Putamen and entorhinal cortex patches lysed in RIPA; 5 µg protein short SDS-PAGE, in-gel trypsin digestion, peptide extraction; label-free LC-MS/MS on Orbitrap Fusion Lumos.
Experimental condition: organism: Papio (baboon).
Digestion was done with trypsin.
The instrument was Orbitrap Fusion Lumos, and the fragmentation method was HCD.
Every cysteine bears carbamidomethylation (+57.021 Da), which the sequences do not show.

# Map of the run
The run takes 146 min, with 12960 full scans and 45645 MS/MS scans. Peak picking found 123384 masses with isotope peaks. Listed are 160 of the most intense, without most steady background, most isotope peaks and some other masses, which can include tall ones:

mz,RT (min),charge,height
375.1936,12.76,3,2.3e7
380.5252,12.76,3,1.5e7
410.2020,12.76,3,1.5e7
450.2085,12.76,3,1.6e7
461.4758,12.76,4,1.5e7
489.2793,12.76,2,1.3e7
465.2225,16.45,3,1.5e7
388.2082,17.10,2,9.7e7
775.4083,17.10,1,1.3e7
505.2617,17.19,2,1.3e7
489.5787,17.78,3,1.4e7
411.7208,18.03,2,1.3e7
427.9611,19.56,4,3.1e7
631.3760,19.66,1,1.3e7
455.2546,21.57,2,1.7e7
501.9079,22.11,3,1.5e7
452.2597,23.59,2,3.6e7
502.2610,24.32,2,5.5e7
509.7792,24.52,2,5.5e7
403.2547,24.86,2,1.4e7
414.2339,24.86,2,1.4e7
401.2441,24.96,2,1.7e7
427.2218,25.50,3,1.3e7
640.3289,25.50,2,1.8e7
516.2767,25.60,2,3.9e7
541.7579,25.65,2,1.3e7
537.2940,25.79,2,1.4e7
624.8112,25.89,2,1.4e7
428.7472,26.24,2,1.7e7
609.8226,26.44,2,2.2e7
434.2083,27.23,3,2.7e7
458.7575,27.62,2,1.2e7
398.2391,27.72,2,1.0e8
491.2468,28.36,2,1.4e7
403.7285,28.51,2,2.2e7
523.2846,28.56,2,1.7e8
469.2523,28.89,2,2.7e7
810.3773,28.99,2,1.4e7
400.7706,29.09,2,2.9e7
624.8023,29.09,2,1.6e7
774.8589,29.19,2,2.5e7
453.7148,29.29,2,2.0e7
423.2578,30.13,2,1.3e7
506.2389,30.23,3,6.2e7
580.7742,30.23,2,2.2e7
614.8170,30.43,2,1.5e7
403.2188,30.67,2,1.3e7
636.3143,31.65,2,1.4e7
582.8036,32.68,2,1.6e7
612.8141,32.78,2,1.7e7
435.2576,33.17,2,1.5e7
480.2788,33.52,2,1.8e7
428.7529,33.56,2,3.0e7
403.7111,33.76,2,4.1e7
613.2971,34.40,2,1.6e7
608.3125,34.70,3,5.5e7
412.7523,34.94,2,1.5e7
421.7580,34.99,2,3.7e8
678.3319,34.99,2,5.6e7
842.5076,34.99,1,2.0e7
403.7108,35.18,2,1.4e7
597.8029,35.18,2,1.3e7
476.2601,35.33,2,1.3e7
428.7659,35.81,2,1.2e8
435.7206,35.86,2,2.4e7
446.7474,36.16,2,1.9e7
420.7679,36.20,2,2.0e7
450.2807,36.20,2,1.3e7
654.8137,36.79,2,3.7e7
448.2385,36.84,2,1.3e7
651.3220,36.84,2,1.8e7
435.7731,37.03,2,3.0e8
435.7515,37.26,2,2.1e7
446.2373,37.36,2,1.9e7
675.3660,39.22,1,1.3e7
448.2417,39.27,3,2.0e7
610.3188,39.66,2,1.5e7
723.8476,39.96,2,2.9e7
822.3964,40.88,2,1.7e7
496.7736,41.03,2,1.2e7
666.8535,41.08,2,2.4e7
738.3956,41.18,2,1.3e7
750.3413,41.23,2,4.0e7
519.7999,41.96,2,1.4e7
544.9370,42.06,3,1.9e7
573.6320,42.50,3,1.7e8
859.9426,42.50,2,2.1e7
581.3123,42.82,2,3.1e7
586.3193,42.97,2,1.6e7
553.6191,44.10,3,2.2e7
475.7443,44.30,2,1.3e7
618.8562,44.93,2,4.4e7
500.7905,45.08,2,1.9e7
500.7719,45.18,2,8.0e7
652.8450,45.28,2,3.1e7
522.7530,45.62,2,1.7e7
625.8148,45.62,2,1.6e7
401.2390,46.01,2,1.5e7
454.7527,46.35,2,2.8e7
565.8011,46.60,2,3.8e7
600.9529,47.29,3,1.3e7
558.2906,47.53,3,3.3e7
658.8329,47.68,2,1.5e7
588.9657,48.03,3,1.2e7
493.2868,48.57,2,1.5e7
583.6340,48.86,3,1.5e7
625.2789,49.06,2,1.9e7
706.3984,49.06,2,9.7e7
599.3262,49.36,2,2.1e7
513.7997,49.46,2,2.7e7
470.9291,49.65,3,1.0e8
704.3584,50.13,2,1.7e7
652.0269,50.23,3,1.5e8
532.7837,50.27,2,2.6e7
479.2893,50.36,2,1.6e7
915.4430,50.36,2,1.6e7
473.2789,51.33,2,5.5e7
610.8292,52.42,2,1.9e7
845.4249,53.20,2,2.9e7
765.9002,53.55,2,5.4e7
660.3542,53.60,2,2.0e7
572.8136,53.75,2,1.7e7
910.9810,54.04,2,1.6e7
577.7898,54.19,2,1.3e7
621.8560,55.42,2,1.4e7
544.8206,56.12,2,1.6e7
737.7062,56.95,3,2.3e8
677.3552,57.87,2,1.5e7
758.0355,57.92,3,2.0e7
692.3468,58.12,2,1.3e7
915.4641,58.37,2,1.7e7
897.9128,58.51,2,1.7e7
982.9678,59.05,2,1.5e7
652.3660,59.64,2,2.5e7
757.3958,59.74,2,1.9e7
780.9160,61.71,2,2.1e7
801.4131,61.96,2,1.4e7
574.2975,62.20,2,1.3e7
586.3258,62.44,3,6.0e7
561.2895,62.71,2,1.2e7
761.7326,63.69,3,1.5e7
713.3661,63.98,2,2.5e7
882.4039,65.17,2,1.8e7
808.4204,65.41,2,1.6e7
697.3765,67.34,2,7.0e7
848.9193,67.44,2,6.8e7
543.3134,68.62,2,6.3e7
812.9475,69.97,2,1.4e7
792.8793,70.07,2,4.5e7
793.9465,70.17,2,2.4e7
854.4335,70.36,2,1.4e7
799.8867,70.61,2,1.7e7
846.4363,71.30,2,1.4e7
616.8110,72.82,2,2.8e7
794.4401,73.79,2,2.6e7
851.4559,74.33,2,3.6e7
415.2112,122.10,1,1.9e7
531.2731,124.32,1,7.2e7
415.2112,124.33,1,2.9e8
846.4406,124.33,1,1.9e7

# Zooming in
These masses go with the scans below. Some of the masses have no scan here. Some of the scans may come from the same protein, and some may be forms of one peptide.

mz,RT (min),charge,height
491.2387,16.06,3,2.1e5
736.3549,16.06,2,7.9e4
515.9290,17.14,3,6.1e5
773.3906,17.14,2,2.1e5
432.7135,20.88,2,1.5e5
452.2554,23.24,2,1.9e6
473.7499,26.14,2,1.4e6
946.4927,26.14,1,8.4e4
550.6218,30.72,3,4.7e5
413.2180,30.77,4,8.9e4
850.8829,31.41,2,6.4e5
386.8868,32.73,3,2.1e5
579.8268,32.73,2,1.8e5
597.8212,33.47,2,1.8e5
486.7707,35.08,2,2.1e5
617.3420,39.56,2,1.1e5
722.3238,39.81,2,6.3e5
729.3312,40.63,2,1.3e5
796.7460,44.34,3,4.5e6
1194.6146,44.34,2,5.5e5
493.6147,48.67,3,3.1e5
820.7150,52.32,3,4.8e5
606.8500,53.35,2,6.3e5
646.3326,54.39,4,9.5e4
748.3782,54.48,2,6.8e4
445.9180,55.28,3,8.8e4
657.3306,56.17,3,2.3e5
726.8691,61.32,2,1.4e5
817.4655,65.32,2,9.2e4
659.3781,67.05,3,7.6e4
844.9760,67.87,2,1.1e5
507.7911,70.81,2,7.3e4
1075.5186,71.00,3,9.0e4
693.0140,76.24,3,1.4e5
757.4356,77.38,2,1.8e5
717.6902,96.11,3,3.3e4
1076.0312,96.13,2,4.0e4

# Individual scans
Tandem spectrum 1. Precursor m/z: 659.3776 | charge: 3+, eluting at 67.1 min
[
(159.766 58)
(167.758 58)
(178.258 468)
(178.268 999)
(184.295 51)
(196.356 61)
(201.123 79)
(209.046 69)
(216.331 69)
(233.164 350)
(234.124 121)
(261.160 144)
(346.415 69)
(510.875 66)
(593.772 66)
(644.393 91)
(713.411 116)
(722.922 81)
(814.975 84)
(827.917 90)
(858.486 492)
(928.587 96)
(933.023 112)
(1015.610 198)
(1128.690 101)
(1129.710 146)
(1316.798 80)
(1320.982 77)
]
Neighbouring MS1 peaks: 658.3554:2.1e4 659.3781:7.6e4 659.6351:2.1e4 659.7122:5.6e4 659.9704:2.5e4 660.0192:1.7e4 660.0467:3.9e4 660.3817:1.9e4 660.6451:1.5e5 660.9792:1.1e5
Call: IFSSVQWLSGVKPVLSTK
Est. probability: 0.90
Protein: (E3-independent) E2 ubiquitin-conjugating enzyme (UBE2O, A0A096NT37, Papio anubis)
Ions assigned:
858.486 → y16(2+)
233.164 → a2
1015.610 → y10
261.160 → b2
713.411 → y13-NH3(2+)
1128.690 → y11
928.587 → y9
644.393 → y6
814.975 → y15(2+)

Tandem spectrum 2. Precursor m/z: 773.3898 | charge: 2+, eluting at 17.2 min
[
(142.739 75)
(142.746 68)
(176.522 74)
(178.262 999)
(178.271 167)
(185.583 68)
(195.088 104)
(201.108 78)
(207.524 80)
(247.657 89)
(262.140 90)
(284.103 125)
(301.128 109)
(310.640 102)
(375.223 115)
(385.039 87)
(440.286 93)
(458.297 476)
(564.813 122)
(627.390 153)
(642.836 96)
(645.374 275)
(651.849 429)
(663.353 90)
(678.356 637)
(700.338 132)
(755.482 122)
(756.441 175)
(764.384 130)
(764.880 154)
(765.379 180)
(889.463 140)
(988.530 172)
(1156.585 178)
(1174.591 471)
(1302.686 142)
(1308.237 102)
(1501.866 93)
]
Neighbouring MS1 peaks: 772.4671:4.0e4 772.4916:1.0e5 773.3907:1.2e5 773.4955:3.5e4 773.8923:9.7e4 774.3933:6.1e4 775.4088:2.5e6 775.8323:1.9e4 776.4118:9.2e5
Call: NEKGEVEQEKLDK
Est. probability: 0.99
Protein: Calcium-transporting ATPase (ATP2B4, A0A096MSR2, Papio anubis)
Ions assigned:
1174.591 → y10
651.849 → y11(2+)
765.379 → parent-NH3(2+)+i
1156.585 → y10-H2O
988.530 → y8
764.880 → parent-NH3(2+)
1302.686 → y11
889.463 → y7
700.338 → b12(2+)
764.384 → parent-H2O(2+)
375.223 → y3
262.140 → y2

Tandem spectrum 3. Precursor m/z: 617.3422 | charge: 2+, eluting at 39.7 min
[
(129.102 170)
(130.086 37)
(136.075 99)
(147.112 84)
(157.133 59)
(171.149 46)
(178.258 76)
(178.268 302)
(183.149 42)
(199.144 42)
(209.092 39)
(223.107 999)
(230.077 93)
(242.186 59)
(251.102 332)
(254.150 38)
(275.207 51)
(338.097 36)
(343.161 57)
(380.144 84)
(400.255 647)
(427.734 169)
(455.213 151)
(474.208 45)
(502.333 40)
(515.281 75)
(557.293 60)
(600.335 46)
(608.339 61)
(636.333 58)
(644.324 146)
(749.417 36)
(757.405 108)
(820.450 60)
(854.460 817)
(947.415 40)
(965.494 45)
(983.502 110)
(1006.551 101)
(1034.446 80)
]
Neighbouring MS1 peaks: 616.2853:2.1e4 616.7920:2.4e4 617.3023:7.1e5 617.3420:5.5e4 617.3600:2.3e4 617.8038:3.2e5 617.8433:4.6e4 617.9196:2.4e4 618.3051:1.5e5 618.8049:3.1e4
Call: TRTLQALSSEK
Est. probability: 0.55
Ions assigned:
854.460 → b8-NH3
129.102 → y1-H2O
427.734 → b8-NH3(2+)
147.112 → y1
608.339 → parent-H2O(2+)
600.335 → b5
130.086 → y1-NH3
Looks chimeric with: SYEPLEDPGVK [z=2] - b2 251.102, b3 380.144, y4 400.255, y5 515.281, y6 644.324, y7 757.405, y9 983.502

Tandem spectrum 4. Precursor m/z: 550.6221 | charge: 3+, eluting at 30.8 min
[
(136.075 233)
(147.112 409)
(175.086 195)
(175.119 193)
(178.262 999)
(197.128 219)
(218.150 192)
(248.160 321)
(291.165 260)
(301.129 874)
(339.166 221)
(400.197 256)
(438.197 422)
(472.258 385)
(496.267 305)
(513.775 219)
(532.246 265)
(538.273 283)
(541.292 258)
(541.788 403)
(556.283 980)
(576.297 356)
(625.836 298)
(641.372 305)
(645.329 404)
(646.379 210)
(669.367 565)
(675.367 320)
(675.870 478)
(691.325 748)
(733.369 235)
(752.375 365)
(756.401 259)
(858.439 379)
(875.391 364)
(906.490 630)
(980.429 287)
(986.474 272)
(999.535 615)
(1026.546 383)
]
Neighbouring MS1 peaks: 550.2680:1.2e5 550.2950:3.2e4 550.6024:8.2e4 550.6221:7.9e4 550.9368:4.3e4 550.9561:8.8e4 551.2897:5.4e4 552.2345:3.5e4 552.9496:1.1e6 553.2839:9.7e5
Call: YHVSEKPYGIVETK
Est. probability: 0.90
Protein: NADH dehydrogenase [ubiquinone] 1 beta subcomplex subunit 6 (TOPORS, A0A096P1D6, Papio anubis)
Ions assigned:
301.129 → b2
906.490 → y8
675.870 → y12(2+)+i
147.112 → y1
752.375 → b13(2+)
248.160 → y2
675.367 → y12(2+)
496.267 → y13(3+)
625.836 → y11(2+)
986.474 → b8-H2O
400.197 → b3
136.075 → imm(Y)
646.379 → y6

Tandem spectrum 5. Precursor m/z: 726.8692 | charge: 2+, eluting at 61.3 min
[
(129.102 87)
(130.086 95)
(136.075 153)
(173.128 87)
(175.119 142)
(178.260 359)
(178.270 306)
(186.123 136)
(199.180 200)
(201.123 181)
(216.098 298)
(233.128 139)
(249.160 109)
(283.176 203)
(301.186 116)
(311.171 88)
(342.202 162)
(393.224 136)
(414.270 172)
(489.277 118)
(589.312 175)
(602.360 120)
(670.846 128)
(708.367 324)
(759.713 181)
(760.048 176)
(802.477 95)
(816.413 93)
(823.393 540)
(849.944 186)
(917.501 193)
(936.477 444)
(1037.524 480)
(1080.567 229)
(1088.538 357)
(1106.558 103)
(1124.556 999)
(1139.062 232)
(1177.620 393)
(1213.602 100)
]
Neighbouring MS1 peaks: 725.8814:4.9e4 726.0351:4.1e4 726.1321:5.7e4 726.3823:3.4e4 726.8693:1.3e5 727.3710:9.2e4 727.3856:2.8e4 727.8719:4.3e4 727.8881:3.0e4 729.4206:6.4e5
Call: AGSISTLDSLDFAR
Est. probability: 0.99
Protein: RAB11 binding and LisH domain, coiled-coil and HEAT repeat containing (RELCH, A0A096NP31, Papio anubis)
Ions assigned:
1124.556 → y10
823.393 → y7
1037.524 → y9
936.477 → y8
708.367 → y6
216.098 → b3
201.123 → int SI
175.119 → y1
393.224 → y3
311.171 → b4-H2O
173.128 → int SI-CO

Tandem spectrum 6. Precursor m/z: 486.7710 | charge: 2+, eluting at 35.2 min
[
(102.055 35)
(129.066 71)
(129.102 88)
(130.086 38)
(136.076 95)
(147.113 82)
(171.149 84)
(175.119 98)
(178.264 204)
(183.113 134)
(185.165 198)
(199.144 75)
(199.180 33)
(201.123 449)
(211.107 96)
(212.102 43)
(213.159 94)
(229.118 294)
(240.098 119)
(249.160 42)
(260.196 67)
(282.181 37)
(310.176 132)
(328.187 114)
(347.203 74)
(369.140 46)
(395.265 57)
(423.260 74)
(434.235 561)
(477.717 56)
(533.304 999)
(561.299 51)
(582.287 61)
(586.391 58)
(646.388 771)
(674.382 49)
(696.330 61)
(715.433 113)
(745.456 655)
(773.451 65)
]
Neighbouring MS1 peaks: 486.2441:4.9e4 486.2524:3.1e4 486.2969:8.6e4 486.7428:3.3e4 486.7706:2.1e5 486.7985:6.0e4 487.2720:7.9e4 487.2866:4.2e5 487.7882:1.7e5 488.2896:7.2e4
Call: EQEVNILK
Est. probability: 0.80
Protein: Myosin-9 (MYH9, A0A2I3M0W4, Papio anubis), if the peptide is right
Ions assigned:
240.098 → b2-H2O
715.433 → y6
129.102 → y1-H2O
147.113 → y1
260.196 → y2
696.330 → b6-NH3
586.391 → y5
369.140 → b3-H2O
130.086 → y1-NH3
102.055 → a1
Looks chimeric with: EVVIVSATR [z=2] - y1 175.119, b2 229.118, b3 328.187, y3 347.203, y4 434.235, y5 533.304, y6 646.388, y7 745.456

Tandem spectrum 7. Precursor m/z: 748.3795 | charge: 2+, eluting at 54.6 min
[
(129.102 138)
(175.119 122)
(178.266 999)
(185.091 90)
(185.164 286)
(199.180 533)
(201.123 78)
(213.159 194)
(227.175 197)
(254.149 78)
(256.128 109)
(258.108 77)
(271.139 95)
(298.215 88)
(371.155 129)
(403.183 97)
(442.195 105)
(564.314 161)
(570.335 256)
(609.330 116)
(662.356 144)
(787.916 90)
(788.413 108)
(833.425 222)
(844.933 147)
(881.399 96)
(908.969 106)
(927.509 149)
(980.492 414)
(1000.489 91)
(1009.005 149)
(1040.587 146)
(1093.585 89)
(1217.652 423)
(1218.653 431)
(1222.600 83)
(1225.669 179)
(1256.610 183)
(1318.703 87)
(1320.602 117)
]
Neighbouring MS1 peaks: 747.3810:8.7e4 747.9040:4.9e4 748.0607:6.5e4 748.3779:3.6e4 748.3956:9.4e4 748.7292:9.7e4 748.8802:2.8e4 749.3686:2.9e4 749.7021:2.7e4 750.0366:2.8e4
Call: TTAEIFGNPNYLR
Est. probability: 0.99
Protein: 26S proteasome non-ATPase regulatory subunit 5 (PSMD5, A0A096P0Q7, Papio anubis)
Ions assigned:
980.492 → y8
833.425 → y7
662.356 → y5
175.119 → y1
256.128 → b3-H2O
403.183 → b4
185.091 → b2-H2O
1093.585 → y9
1222.600 → y10
Looks chimeric with: IIAEGANGPTTPEADKIFLER [z=3] - b2 227.175, b3 298.215, y4 564.314, y10 1217.652, y11 1318.703

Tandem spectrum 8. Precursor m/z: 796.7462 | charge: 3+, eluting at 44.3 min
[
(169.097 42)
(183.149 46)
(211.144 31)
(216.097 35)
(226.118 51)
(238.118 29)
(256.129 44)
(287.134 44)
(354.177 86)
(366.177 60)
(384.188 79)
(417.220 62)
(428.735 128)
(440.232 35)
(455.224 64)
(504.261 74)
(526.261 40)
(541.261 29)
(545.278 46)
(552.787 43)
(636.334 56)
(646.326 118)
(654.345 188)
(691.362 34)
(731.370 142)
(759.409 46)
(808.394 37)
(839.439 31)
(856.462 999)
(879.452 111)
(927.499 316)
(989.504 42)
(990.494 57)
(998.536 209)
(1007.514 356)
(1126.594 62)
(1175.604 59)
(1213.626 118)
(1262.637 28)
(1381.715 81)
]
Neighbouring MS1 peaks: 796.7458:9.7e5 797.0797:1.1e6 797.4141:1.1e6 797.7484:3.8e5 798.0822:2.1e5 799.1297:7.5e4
Call: LPSPTSAPQQPASQAAPLTQGQGR
Est. probability: 0.98
Protein: Synapsin-1 (SYN1, A0A096NAC9, Papio anubis)
Ions assigned:
856.462 → y8
1007.514 → b10
927.499 → y9
998.536 → y10
654.345 → b7
428.735 → y8(2+)
1213.626 → y12
646.326 → y6
879.452 → b9
354.177 → int PQQ
1381.715 → y14
384.188 → int SAPQ
455.224 → int PASQA
1126.594 → y11
417.220 → y4
1175.604 → b12
990.494 → b10-NH3
636.334 → b7-H2O
226.118 → int PQ
759.409 → y7
545.278 → y5
183.149 → a2
287.134 → int ASQ
256.129 → int SAP
989.504 → b10-H2O
169.097 → int AP
526.261 → int PASQAA
216.097 → int SQ
691.362 → y14(2+)
211.144 → b2
839.439 → y8-NH3
541.261 → int PSPTSA
238.118 → int SAP-H2O
1262.637 → b13

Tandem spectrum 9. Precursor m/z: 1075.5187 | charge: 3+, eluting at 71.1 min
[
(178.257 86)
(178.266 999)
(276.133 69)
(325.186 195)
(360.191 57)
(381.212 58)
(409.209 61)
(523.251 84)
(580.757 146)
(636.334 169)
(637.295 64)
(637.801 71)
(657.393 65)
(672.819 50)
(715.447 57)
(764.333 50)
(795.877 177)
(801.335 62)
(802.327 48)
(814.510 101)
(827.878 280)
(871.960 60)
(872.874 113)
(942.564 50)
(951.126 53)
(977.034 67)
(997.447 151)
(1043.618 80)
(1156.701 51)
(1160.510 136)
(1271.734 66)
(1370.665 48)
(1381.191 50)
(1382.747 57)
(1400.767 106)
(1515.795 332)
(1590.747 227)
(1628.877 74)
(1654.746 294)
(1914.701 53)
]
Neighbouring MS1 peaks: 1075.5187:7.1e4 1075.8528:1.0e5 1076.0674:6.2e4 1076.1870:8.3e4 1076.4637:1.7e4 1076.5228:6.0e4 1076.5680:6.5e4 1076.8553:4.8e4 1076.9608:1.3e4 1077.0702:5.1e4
Call: SPEEGAETPVYLALLPPDAEGPHGQFVM[Oxidation]EK
Est. probability: 0.60
Protein: Carbonyl reductase [NADPH] 1 (CBR1, A0A8I5MZG4, Papio anubis), if the peptide is right
Ions assigned:
1654.746 → y15
827.878 → y15(2+)
1590.747 → y15-CH4SO
795.877 → y15-CH4SO(2+)
997.447 → b10
1160.510 → b11
637.801 → y11(2+)
801.335 → b8

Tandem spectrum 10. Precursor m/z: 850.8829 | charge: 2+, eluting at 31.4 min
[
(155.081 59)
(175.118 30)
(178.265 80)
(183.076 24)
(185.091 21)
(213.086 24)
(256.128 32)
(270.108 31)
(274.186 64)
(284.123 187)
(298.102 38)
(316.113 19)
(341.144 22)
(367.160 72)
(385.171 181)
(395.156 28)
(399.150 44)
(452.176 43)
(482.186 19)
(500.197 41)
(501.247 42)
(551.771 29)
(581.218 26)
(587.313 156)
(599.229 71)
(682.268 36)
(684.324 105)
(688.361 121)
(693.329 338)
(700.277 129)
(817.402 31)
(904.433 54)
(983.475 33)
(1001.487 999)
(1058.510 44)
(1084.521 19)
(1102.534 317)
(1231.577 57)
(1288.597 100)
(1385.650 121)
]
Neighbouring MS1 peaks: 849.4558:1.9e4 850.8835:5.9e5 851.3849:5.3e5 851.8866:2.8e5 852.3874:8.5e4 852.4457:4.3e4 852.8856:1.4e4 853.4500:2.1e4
Call: EADPGETPSETPSEVR
Est. probability: 0.99
Protein: 1-phosphatidylinositol 4,5-bisphosphate phosphodiesterase (PLCB1, A0A096NVH5, Papio anubis)
Ions assigned:
1001.487 → y9
693.329 → y13(2+)
1102.534 → y10
284.123 → int ADP
385.171 → int PGET
587.313 → y5
700.277 → b7
1385.650 → y13
688.361 → y6
684.324 → y13-H2O(2+)
1288.597 → y12
599.229 → b6
274.186 → y2
155.081 → int PG
1231.577 → y11
904.433 → y8
399.150 → int DPGE
452.176 → b5-H2O
501.247 → y9(2+)
298.102 → b3-H2O
682.268 → b7-H2O
983.475 → y9-H2O
270.108 → int DPG
817.402 → y7
175.118 → y1
551.771 → y10(2+)
395.156 → b4-H2O
581.218 → b6-H2O
213.086 → int DP
183.076 → b2-H2O
341.144 → int ADPG
185.091 → int PS
316.113 → b3
1084.521 → y10-H2O

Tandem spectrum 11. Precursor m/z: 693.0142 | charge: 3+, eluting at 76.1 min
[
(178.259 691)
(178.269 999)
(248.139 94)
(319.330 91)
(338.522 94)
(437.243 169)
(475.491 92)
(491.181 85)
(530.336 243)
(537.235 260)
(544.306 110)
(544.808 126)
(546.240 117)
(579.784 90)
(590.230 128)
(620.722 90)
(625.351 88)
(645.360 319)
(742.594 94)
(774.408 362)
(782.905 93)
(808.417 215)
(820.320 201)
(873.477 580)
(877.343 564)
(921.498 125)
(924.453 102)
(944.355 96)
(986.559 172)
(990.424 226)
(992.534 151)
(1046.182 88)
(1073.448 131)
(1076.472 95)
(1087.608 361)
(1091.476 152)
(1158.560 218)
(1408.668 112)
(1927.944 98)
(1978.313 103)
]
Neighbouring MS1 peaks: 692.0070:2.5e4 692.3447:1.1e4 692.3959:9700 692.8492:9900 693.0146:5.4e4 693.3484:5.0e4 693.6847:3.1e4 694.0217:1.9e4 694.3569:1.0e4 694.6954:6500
Call: M[Oxidation]TD[Dehydrated]IMTEGITIVEDINKR
Est. probability: 0.35
Other contenders: M[Oxidation]T[Dehydrated]DIMTEGITIVEDINKR (confidence 0.20); MT[Dehydrated]DIM[Oxidation]TEGITIVEDINKR (confidence 0.20); M[Oxidation]TDIMT[Dehydrated]EGITIVEDINKR (confidence 0.05)
Protein: Syntaxin-binding protein 1 (STXBP1, A0A2I3MJQ0, Papio anubis), if the peptide is right
Ions assigned for the first candidate:
873.477 → y7
877.343 → b8
774.408 → y6
1087.608 → y9
645.360 → y5
530.336 → y4
990.424 → b9
820.320 → b7
986.559 → y8
437.243 → y7(2+)
1091.476 → b10
590.230 → b5
544.808 → y9(2+)+i
544.306 → y9(2+)

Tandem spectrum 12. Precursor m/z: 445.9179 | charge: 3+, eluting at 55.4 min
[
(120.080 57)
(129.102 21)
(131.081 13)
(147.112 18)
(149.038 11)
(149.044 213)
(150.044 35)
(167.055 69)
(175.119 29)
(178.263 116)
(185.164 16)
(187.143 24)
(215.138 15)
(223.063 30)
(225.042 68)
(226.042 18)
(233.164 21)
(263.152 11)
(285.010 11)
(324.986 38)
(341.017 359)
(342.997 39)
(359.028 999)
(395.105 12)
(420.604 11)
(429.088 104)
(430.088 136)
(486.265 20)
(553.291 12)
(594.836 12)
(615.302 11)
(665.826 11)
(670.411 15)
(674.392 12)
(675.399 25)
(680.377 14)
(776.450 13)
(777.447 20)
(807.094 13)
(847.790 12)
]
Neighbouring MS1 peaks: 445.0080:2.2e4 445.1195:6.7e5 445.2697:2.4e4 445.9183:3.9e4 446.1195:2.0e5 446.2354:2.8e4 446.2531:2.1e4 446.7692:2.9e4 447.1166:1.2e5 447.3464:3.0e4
Call: FPILHLEPVDR
Est. probability: 0.90
Protein: Myosin-9 (MYH9, A0A2I3M0W4, Papio anubis)
Ions assigned:
120.080 → imm(F)
175.119 → y1
486.265 → y4
594.836 → y10(2+)
615.302 → y5

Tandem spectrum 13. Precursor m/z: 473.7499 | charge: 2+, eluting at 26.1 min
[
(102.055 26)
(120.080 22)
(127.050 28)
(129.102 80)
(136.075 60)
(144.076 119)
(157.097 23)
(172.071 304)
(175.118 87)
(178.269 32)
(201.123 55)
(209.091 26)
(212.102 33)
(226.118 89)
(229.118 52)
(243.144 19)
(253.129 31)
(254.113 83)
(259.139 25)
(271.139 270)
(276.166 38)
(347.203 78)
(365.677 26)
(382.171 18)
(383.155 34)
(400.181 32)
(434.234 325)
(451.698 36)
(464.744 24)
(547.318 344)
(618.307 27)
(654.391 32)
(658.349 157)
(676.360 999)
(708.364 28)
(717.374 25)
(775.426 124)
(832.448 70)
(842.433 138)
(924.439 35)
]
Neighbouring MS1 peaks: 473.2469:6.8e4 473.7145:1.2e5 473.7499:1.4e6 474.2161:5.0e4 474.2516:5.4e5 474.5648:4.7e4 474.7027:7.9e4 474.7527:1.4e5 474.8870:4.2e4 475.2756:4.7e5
Call: NGVELSATR
Est. probability: 0.99
Protein: Neuroplastin (NPTN, A0A096NMN6, Papio anubis)
Ions assigned:
676.360 → y6
547.318 → y5
434.234 → y4
172.071 → b2
271.139 → b3
658.349 → y6-H2O
775.426 → y7
144.076 → a2
175.118 → y1
254.113 → b3-NH3
129.102 → int GV-CO
347.203 → y3
832.448 → y8
201.123 → int LS
229.118 → int VE
276.166 → y2
383.155 → b4-NH3
400.181 → b4
253.129 → b3-H2O
102.055 → imm(E)
259.139 → y2-NH3
464.744 → parent-H2O(2+)
157.097 → int GV
243.144 → a3
382.171 → b4-H2O

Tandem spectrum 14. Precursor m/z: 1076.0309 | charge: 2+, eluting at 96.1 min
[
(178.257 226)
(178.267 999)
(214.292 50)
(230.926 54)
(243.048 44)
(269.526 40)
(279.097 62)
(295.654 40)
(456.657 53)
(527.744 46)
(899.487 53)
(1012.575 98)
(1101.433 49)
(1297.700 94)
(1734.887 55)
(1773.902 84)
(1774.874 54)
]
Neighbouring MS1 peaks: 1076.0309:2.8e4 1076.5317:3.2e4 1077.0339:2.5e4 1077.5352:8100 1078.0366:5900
Call: DYVPDTYADVIEALSNPIR
Est. probability: 0.90
Protein: 1-phosphatidylinositol 4,5-bisphosphate phosphodiesterase (PLCB1, A0A096NVH5, Papio anubis)
Ions assigned:
1012.575 → y9
1297.700 → y12
1773.902 → y16
279.097 → b2
899.487 → y8

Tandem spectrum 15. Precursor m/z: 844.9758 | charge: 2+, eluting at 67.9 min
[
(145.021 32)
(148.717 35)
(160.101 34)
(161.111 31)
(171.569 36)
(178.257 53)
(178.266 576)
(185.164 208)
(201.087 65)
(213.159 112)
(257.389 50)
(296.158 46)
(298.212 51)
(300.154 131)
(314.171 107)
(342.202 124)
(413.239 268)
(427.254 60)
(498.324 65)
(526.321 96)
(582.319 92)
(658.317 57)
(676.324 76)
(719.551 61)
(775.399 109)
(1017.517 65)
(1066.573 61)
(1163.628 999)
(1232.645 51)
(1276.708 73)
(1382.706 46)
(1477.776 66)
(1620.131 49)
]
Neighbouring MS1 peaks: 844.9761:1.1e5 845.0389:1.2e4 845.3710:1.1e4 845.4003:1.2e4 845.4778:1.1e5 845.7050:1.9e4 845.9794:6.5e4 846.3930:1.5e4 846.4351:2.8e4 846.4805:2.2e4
Call: LVEALPYNTSLVELK
Est. probability: 0.90
Protein: Tudor domain containing 7 (TDRD7, A0A096P138, Papio anubis)
Ions assigned:
1163.628 → y10
413.239 → b4
185.164 → a2
300.154 → int VEA
342.202 → b3
213.159 → b2
314.171 → int EAL
526.321 → b5
582.319 → y10(2+)
676.324 → int PYNTSL
1276.708 → y11
201.087 → int EA
498.324 → a5
1066.573 → y9
296.158 → int EAL-H2O

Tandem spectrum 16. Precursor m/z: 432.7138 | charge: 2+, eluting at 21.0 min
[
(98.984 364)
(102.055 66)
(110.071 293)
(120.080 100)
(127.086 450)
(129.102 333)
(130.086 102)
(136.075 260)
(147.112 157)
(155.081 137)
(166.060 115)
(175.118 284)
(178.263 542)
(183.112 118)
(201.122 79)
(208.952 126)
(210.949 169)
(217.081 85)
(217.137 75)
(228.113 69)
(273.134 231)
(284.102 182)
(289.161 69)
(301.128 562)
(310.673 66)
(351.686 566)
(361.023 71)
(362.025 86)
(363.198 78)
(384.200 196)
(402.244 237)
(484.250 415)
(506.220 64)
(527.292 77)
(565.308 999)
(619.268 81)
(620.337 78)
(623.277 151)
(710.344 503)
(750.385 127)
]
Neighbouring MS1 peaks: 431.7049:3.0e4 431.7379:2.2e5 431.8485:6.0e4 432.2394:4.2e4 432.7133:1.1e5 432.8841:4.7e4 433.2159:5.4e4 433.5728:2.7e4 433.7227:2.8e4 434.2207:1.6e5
Call: GPPEPPDR
Est. probability: 0.90
Protein: Gamma-aminobutyric acid type B receptor subunit 1 (GABBR1, A0A096NLN4, Papio anubis)
Ions assigned:
710.344 → y6
127.086 → a2
484.250 → y4
175.118 → y1
155.081 → b2
102.055 → imm(E)

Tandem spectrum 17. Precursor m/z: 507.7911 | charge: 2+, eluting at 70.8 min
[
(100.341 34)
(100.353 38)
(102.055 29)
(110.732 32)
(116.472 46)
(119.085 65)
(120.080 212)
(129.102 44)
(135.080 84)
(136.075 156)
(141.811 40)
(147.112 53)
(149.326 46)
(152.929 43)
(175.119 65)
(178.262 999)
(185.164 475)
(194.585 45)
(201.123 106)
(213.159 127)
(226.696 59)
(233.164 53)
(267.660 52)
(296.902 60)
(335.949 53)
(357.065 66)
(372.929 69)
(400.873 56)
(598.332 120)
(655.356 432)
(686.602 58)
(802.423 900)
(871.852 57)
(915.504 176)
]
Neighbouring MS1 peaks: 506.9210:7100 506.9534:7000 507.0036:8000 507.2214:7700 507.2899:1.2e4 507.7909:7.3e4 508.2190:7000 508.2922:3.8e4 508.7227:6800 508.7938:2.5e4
Call: VLFGFLYR
Est. probability: 0.99
Protein: NudC domain-containing protein 3 (NUDCD3, A0A8I5NB13, Papio anubis)
Ions assigned:
802.423 → y6
185.164 → a2
655.356 → y5
120.080 → imm(F)
915.504 → y7
136.075 → imm(Y)
213.159 → b2
598.332 → y4
175.119 → y1

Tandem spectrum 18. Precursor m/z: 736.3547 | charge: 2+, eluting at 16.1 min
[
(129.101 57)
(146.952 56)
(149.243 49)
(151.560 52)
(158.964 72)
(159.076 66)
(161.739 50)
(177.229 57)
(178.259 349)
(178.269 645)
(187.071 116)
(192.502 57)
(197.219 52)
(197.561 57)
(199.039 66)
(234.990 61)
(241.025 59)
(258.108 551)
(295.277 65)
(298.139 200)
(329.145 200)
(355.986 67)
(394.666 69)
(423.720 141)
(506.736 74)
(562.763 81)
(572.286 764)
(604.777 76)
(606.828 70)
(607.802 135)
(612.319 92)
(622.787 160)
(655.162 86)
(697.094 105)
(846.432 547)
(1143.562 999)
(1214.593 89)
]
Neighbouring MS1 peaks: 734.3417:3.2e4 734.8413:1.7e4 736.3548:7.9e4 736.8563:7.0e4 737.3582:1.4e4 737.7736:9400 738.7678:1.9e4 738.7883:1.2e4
Call: DAAAPAEPHAQHTR
Est. probability: 0.90
Protein: Wolframin (WFS1, A0A8I5NSY6, Papio anubis)
Ions assigned:
1143.562 → y10
572.286 → y10(2+)
258.108 → b3
846.432 → y7
329.145 → b4
298.139 → int PAE
423.720 → y7(2+)
607.802 → y11(2+)
187.071 → b2
612.319 → y5
1214.593 → y11
159.076 → a2

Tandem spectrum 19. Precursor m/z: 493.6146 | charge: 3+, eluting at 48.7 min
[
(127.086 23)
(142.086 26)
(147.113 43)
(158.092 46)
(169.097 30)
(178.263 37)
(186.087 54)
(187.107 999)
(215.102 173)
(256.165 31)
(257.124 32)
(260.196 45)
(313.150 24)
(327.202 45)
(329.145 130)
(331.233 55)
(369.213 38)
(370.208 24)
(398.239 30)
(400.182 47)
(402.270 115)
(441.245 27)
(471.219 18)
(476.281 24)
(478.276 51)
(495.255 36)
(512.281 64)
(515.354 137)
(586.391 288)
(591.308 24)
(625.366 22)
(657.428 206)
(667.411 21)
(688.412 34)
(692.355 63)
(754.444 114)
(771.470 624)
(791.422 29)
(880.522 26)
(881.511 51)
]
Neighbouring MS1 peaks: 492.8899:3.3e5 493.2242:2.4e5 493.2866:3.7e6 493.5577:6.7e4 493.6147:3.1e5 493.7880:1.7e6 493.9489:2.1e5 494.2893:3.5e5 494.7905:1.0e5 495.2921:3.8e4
Call: AHLGVPIVTDSTLR
Est. probability: 0.90
Protein: Syntaxin-binding protein 1 (STXBP1, A0A2I3MJQ0, Papio anubis)
Ions assigned:
692.355 → y6
478.276 → b5
158.092 → y1-NH3
688.412 → b7
791.422 → y7
476.281 → y4
591.308 → y5

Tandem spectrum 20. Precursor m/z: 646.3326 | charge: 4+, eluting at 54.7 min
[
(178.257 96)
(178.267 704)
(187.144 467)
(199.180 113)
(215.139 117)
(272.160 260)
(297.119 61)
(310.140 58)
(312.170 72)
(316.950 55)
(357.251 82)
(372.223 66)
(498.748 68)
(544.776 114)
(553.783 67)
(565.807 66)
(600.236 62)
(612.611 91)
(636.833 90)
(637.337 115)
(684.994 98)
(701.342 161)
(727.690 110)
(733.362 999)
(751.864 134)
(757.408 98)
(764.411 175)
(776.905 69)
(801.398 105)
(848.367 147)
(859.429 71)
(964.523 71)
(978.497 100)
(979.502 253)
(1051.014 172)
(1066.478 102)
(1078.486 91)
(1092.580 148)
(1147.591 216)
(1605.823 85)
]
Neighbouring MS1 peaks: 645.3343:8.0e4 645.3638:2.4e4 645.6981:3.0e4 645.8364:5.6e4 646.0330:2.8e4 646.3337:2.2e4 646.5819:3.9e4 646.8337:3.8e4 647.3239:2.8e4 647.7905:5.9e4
Call: TIGIPPDSSLVTYELHSRPEQDK
Est. probability: 0.90
Protein: Dynactin subunit 2 (DCTN2, A0A096NXM8, Papio anubis)
Ions assigned:
733.362 → y19(3+)
187.144 → a2
272.160 → b3
1051.014 → y18(2+)
701.342 → y11(2+)
751.864 → y12(2+)
215.139 → b2
801.398 → y13(2+)
859.429 → y7
498.748 → y8(2+)
310.140 → int PPD

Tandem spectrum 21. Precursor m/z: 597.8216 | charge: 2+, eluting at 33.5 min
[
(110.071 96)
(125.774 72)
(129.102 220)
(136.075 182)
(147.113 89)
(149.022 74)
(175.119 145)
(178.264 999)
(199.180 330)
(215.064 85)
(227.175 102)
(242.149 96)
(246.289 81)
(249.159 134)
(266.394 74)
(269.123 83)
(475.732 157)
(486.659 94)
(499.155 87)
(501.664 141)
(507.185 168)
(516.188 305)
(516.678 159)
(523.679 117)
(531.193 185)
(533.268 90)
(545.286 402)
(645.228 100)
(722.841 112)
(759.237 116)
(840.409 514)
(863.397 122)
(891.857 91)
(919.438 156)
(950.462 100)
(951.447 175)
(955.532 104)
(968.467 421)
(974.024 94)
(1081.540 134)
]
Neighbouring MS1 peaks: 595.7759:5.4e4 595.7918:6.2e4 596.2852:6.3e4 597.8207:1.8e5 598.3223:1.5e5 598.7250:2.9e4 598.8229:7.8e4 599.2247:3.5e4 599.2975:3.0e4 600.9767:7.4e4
Call: unidentified

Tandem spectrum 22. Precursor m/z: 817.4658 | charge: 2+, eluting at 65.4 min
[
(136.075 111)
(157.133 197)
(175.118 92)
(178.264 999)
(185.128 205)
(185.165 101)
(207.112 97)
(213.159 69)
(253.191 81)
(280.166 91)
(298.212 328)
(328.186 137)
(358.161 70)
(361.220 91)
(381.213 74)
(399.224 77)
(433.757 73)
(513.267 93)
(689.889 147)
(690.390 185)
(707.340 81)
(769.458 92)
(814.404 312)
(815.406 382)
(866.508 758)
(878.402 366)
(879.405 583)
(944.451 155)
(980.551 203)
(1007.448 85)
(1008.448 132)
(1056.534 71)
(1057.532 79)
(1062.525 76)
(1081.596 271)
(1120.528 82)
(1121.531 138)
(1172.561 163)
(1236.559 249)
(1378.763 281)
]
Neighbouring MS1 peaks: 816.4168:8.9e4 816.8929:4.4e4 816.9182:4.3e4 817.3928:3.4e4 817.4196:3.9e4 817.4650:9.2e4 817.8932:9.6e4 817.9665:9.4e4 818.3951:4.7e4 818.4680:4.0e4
Call: AALPSLTNPPSLSPIR
Est. probability: 0.90
Protein: Huntingtin (HTT, A0A096ML42, Papio anubis)
Ions assigned:
866.508 → y8
1378.763 → y13
1081.596 → y10
980.551 → y9
690.390 → y13(2+)+i
689.889 → y13(2+)
513.267 → int PSLTN
175.118 → y1
769.458 → y7
399.224 → int PSLT
433.757 → y8(2+)
Looks chimeric with: AILVDLEPGTM[Oxidation]DSVR [z=2] - b2 185.128, b3 298.212, y3 361.220, y8 878.402, y9 1007.448, y10 1120.528

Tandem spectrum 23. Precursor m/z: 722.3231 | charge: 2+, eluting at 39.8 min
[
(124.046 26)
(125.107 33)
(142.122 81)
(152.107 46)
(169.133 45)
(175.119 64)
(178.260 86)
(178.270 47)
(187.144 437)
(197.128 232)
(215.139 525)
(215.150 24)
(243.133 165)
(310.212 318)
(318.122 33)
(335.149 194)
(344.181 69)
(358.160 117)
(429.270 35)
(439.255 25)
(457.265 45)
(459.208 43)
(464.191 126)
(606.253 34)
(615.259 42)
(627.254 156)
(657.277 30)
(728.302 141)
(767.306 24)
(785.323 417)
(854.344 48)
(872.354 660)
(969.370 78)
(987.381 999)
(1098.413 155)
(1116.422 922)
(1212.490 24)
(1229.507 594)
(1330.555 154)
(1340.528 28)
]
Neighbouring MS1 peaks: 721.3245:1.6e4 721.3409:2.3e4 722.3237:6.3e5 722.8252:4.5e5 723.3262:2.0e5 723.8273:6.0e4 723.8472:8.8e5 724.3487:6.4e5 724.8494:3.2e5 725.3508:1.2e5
Call: LTLEDSGTYECR
Est. probability: 0.99
Protein: Neuroplastin (NPTN, A0A096NMN6, Papio anubis)
Ions assigned:
987.381 → y8
1116.422 → y9
872.354 → y7
1229.507 → y10
215.139 → b2
187.144 → a2
785.323 → y6
310.212 → b3-H2O
197.128 → b2-H2O
335.149 → y2
243.133 → int LE
627.254 → y4
1098.413 → y9-H2O
1330.555 → y11
728.302 → y5
464.191 → y3
358.160 → int LED
969.370 → y8-H2O
344.181 → int TLE
175.119 → y1
854.344 → y7-H2O
457.265 → b4
459.208 → int TLED
615.259 → y10(2+)
429.270 → a4
606.253 → y10-H2O(2+)
318.122 → y2-NH3
439.255 → b4-H2O
1212.490 → y10-NH3
767.306 → y6-H2O

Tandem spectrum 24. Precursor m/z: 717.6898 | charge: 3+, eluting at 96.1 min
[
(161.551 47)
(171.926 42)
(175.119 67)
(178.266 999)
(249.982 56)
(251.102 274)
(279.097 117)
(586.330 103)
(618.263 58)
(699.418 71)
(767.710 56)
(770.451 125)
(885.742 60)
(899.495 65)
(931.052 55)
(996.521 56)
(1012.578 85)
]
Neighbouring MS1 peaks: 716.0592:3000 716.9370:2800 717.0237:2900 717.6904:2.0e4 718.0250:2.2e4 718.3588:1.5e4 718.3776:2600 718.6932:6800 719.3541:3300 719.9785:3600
The same neutral mass as scan 14, in a different charge state and at about the same time. The peaks in common include that scan's b2, y8 and y9.
Call: DYVPDTYADVIEALSNPIR
Est. probability: 0.90
Protein: 1-phosphatidylinositol 4,5-bisphosphate phosphodiesterase (PLCB1, A0A096NVH5, Papio anubis)
Ions assigned:
251.102 → a2
770.451 → y7
279.097 → b2
586.330 → y5
1012.578 → y9
699.418 → y6
175.119 → y1
899.495 → y8

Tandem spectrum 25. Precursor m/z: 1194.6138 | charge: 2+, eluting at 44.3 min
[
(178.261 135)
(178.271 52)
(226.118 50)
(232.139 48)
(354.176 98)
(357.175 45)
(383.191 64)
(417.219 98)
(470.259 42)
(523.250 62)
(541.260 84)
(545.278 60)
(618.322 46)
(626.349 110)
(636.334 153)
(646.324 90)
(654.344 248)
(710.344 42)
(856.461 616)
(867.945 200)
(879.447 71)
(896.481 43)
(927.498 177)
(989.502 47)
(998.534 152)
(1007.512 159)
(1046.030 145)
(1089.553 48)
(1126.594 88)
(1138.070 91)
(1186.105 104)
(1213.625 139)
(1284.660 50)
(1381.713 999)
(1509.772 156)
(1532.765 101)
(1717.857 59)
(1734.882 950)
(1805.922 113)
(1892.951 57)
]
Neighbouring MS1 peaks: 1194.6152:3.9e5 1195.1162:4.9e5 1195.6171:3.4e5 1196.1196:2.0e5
The same neutral mass as scan 8, at another charge and at about the same time. Shared peaks include that scan's y5, y6, y8, y9, y10, y11, y12 and y14.
Call: LPSPTSAPQQPASQAAPLTQGQGR
Est. probability: 0.99
Protein: Synapsin-1 (SYN1, A0A096NAC9, Papio anubis)
Ions assigned:
1381.713 → y14
1734.882 → y17
856.461 → y8
654.344 → b7
867.945 → y17(2+)
927.498 → y9
1007.512 → b10
1509.772 → y15
636.334 → b7-H2O
998.534 → y10
1046.030 → y21(2+)
1213.625 → y12
1805.922 → y18
626.349 → a7
1186.105 → parent-NH3(2+)
1532.765 → b16
417.219 → y4
354.176 → int PQQ
1138.070 → y23(2+)
646.324 → y6
1126.594 → y11
541.260 → int PSPTSA
879.447 → b9
383.191 → int PSPT
545.278 → y5
1717.857 → y17-NH3
1892.951 → y19
1284.660 → y13
226.118 → int PQ
232.139 → y2
1089.553 → y22(2+)
989.502 → b10-H2O
357.175 → int PTSA

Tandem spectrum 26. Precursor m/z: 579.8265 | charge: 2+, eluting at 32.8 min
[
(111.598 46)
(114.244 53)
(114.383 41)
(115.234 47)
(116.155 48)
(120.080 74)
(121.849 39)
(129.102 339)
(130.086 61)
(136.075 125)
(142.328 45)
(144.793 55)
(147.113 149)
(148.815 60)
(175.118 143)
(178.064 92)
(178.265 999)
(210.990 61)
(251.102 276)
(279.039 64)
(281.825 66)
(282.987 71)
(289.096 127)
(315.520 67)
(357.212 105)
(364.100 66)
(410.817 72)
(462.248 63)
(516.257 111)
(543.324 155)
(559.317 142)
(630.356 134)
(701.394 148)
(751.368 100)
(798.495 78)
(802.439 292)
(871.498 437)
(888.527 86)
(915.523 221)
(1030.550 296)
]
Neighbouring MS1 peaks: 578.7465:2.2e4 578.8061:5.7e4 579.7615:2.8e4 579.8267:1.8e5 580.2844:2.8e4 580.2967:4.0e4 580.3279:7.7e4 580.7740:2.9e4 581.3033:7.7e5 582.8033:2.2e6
Call: KDITAALAAER
Est. probability: 0.99
Protein: Dynamin-1 (DNM1, A0A096P0L7, Papio anubis)
Ions assigned:
1030.550 → y10
802.439 → y8
915.523 → y9
701.394 → y7
175.118 → y1
559.317 → y5
630.356 → y6
357.212 → b3

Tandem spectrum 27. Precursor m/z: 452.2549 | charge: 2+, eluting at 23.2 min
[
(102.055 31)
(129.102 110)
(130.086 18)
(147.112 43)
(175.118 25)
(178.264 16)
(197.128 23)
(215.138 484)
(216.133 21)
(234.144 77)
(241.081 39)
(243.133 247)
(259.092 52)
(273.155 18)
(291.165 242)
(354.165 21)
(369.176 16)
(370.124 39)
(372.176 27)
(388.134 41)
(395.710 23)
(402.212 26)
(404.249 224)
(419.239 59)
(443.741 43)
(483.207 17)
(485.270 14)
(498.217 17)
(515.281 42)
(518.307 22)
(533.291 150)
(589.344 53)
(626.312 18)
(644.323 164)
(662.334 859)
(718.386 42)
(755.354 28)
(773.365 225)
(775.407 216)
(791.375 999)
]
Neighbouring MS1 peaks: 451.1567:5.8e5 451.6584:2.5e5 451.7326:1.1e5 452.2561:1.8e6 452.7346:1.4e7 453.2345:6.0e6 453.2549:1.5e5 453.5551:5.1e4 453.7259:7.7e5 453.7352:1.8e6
Call: KGEAVPFR
Est. probability: 0.90
Protein: Calcium-transporting ATPase (ATP2B4, A0A096MSR2, Papio anubis)
Ions assigned:
775.407 → y7
419.239 → y3
589.344 → y5
443.741 → parent-NH3(2+)
718.386 → y6
102.055 → imm(E)
402.212 → y3-NH3
175.118 → y1
518.307 → y4
369.176 → b4-NH3
485.270 → b5

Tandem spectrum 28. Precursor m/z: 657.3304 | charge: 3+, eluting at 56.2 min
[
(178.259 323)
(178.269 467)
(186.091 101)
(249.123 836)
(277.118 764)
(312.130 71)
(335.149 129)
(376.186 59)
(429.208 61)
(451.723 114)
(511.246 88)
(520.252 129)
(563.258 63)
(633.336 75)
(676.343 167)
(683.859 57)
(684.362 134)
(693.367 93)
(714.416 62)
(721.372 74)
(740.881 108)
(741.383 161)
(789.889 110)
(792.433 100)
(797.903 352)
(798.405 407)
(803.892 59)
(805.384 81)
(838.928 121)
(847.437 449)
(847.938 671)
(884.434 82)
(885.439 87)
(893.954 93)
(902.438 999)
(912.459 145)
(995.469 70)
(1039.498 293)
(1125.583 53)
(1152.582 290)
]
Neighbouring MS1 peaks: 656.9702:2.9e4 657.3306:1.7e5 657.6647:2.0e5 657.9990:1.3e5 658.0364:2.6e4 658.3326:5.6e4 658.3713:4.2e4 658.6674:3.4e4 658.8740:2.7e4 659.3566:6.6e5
Call: FEVNNTILHPEIVECR
Est. probability: 0.99
Protein: Xaa-Pro dipeptidase (PEPD, A0A2I3M0P5, Papio anubis)
Ions assigned:
902.438 → y7
249.123 → a2
277.118 → b2
847.938 → y14(2+)+i
847.437 → y14(2+)
798.405 → y13(2+)+i
797.903 → y13(2+)
1039.498 → y8
1152.582 → y9
676.343 → y5
741.383 → y12(2+)+i
520.252 → y8(2+)
335.149 → y2
838.928 → y14-NH3(2+)
451.723 → y7(2+)
740.881 → y12(2+)
511.246 → y8-H2O(2+)
885.439 → y7-H2O+i
884.434 → y7-H2O
805.384 → y6
633.336 → y10(2+)
563.258 → y4
429.208 → int VNNT
376.186 → b3
683.859 → y11(2+)

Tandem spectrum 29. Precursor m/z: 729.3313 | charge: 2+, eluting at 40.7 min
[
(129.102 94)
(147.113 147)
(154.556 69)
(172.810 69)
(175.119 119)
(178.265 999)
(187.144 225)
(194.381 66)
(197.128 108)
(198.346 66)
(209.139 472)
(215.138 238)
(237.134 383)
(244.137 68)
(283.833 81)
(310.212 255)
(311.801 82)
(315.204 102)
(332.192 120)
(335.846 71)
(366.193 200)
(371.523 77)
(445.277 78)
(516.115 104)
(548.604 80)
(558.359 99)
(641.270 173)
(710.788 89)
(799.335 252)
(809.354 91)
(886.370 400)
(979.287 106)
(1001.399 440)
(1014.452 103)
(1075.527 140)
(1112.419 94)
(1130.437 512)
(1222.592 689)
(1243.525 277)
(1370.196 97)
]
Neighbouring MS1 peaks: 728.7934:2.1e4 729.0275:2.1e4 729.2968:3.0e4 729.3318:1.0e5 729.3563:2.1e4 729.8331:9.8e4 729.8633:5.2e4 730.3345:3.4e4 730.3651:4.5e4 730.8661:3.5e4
Compared with scan 23, the neutral mass is about 14.02 Da heavier. The peaks in common include that scan's b2 and y1. Moved by the same mass: that scan's y4 to 641.270, y6 to 799.335, y7 to 886.370, y8 to 1001.399, y9 to 1130.437.
Call: LTLEDSGTYE[Methyl]CR
Est. probability: 0.85
Protein: Neuroplastin (NPTN, A0A096NMN6, Papio anubis)
Ions assigned:
1130.437 → y9
1001.399 → y8
886.370 → y7
1243.525 → y10
310.212 → b3-H2O
799.335 → y6
215.138 → b2
187.144 → a2
641.270 → y4
175.119 → y1
197.128 → b2-H2O
1112.419 → y9-H2O

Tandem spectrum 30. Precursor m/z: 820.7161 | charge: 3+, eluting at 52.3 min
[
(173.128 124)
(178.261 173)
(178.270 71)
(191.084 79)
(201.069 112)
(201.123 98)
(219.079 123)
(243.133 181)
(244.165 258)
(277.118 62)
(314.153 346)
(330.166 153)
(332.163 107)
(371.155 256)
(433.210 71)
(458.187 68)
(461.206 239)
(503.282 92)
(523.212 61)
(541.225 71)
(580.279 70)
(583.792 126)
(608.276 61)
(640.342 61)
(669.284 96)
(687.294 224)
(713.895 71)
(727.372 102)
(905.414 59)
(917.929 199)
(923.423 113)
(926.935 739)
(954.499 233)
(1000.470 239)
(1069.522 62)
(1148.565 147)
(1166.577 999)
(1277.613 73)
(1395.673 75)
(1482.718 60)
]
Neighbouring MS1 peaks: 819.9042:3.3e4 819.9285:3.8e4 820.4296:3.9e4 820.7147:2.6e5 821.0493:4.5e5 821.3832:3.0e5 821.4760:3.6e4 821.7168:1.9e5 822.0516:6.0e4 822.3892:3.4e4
Call: MSLEFPTGDSTQPNGGLSHTGTPK isolated at M+1
Est. probability: 0.90
Ions assigned:
314.153 → b3-H2O
244.165 → y2
371.155 → int PTGD
461.206 → b4
954.499 → y10
917.929 → y19-NH3(2+)
330.166 → int SLE
1148.565 → y12-NH3
219.079 → b2
201.069 → b2-H2O
332.163 → b3
727.372 → y7
503.282 → y5
191.084 → a2
433.210 → a4
580.279 → a5
458.187 → int PTGDS
608.276 → b5
640.342 → y6

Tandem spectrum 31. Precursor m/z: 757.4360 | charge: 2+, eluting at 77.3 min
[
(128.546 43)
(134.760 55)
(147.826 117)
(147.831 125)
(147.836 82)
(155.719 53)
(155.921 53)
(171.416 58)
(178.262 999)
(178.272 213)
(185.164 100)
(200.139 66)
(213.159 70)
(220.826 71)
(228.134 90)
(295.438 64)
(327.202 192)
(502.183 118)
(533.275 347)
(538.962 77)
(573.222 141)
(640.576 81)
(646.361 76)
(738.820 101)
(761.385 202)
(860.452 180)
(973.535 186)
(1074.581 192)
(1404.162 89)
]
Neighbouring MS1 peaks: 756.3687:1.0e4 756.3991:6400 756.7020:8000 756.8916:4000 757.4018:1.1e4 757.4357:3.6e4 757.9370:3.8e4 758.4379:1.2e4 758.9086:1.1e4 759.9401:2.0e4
Call: VLNLTLVDLPGMTK
Est. probability: 0.99
Protein: Dynamin-1 (DNM1, A0A096P0L7, Papio anubis)
Ions assigned:
533.275 → y5
761.385 → y7
327.202 → b3
1074.581 → y10
973.535 → y9
860.452 → y8
185.164 → a2
646.361 → y6
213.159 → b2

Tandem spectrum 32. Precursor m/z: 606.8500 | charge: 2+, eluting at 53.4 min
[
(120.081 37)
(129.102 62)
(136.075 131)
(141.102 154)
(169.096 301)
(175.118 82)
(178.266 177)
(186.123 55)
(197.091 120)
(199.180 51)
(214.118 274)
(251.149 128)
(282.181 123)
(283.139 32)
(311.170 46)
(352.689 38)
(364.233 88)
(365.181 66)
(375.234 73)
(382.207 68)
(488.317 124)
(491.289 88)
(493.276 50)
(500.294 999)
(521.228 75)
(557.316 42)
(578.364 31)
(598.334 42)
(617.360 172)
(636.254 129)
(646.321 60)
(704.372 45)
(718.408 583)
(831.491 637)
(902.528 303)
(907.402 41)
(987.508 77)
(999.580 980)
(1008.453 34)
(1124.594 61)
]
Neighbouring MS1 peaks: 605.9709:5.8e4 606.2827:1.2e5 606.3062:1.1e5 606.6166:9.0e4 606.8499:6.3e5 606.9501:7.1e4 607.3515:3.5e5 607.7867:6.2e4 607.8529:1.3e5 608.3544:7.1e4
Call: VNPALTELSLR
Est. probability: 0.99
Protein: Ribonuclease inhibitor (RNH1, A0A096N7M0, Papio anubis)
Ions assigned:
500.294 → y9(2+)
999.580 → y9
831.491 → y7
718.408 → y6
902.528 → y8
169.096 → int PA
214.118 → b2
617.360 → y5
141.102 → int PA-CO
488.317 → y4
282.181 → int PAL
197.091 → b2-NH3
491.289 → y9-H2O(2+)
175.118 → y1
375.234 → y3
382.207 → b4
365.181 → b4-NH3
186.123 → a2
311.170 → b3
557.316 → y10(2+)
598.334 → parent-NH3(2+)
283.139 → int NPA
Looks chimeric with: KGTDIMYTGTLDCWR [z=3] - y3 521.228, y4 636.254, b6 646.321, y7 907.402, y8 1008.453

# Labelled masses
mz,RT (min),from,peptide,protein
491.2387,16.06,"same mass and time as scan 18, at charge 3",DAAAPAEPHAQHTR,WFS1
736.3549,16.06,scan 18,DAAAPAEPHAQHTR,WFS1
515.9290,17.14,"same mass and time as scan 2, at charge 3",NEKGEVEQEKLDK,ATP2B4
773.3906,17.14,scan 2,NEKGEVEQEKLDK,ATP2B4
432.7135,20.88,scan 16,GPPEPPDR,GABBR1
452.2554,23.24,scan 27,KGEAVPFR,ATP2B4
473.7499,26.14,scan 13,NGVELSATR,NPTN
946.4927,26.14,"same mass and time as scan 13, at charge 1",NGVELSATR,NPTN
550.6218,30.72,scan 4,YHVSEKPYGIVETK,TOPORS
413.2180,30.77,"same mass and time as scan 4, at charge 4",YHVSEKPYGIVETK,TOPORS
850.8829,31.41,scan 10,EADPGETPSETPSEVR,PLCB1
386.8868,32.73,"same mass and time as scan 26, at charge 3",KDITAALAAER,DNM1
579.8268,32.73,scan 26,KDITAALAAER,DNM1
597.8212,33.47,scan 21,unknown,-
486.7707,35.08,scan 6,EQEVNILK (uncertain),"MYH9, if the peptide is right"
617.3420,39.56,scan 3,TRTLQALSSEK (uncertain),-
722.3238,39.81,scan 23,LTLEDSGTYECR,NPTN
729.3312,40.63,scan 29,LTLEDSGTYE[Methyl]CR,NPTN
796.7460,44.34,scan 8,LPSPTSAPQQPASQAAPLTQGQGR,SYN1
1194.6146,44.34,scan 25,LPSPTSAPQQPASQAAPLTQGQGR,SYN1
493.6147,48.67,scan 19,AHLGVPIVTDSTLR,STXBP1
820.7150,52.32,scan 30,MSLEFPTGDSTQPNGGLSHTGTPK isolated at M+1,-
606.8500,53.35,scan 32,VNPALTELSLR,RNH1
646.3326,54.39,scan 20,TIGIPPDSSLVTYELHSRPEQDK,DCTN2
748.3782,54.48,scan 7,TTAEIFGNPNYLR,PSMD5
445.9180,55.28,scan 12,FPILHLEPVDR,MYH9
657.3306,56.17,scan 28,FEVNNTILHPEIVECR,PEPD
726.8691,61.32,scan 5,AGSISTLDSLDFAR,RELCH
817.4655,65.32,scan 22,AALPSLTNPPSLSPIR,HTT
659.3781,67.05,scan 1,IFSSVQWLSGVKPVLSTK,UBE2O
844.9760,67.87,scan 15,LVEALPYNTSLVELK,TDRD7
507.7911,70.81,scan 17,VLFGFLYR,NUDCD3
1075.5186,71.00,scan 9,SPEEGAETPVYLALLPPDAEGPHGQFVM[Oxidation]EK (uncertain),"CBR1, if the peptide is right"
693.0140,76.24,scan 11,M[Oxidation]TD[Dehydrated]IMTEGITIVEDINKR (only a guess),"STXBP1, if the peptide is right"
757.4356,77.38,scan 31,VLNLTLVDLPGMTK,DNM1
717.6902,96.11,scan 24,DYVPDTYADVIEALSNPIR,PLCB1
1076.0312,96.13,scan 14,DYVPDTYADVIEALSNPIR,PLCB1

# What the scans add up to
- Scans 2 and 27: 2 peptides of Calcium-transporting ATPase (ATP2B4, A0A096MSR2, Papio anubis). These scans cover residues 608-615 and 733-745 of its 1170 residues.
- Scans 10, 14 and 24: 2 peptides of 1-phosphatidylinositol 4,5-bisphosphate phosphodiesterase (PLCB1, A0A096NVH5, Papio anubis). These scans cover residues 797-815 and 841-856 of its 1216 residues.
- Scans 13, 23 and 29: 2 peptides of Neuroplastin (NPTN, A0A096NMN6, Papio anubis). These scans cover residues 106-117 and 187-195 of its 398 residues.
- Scans 26 and 31: 2 peptides of Dynamin-1 (DNM1, A0A096P0L7, Papio anubis). These scans cover residues 129-142 and 246-256 of its 864 residues.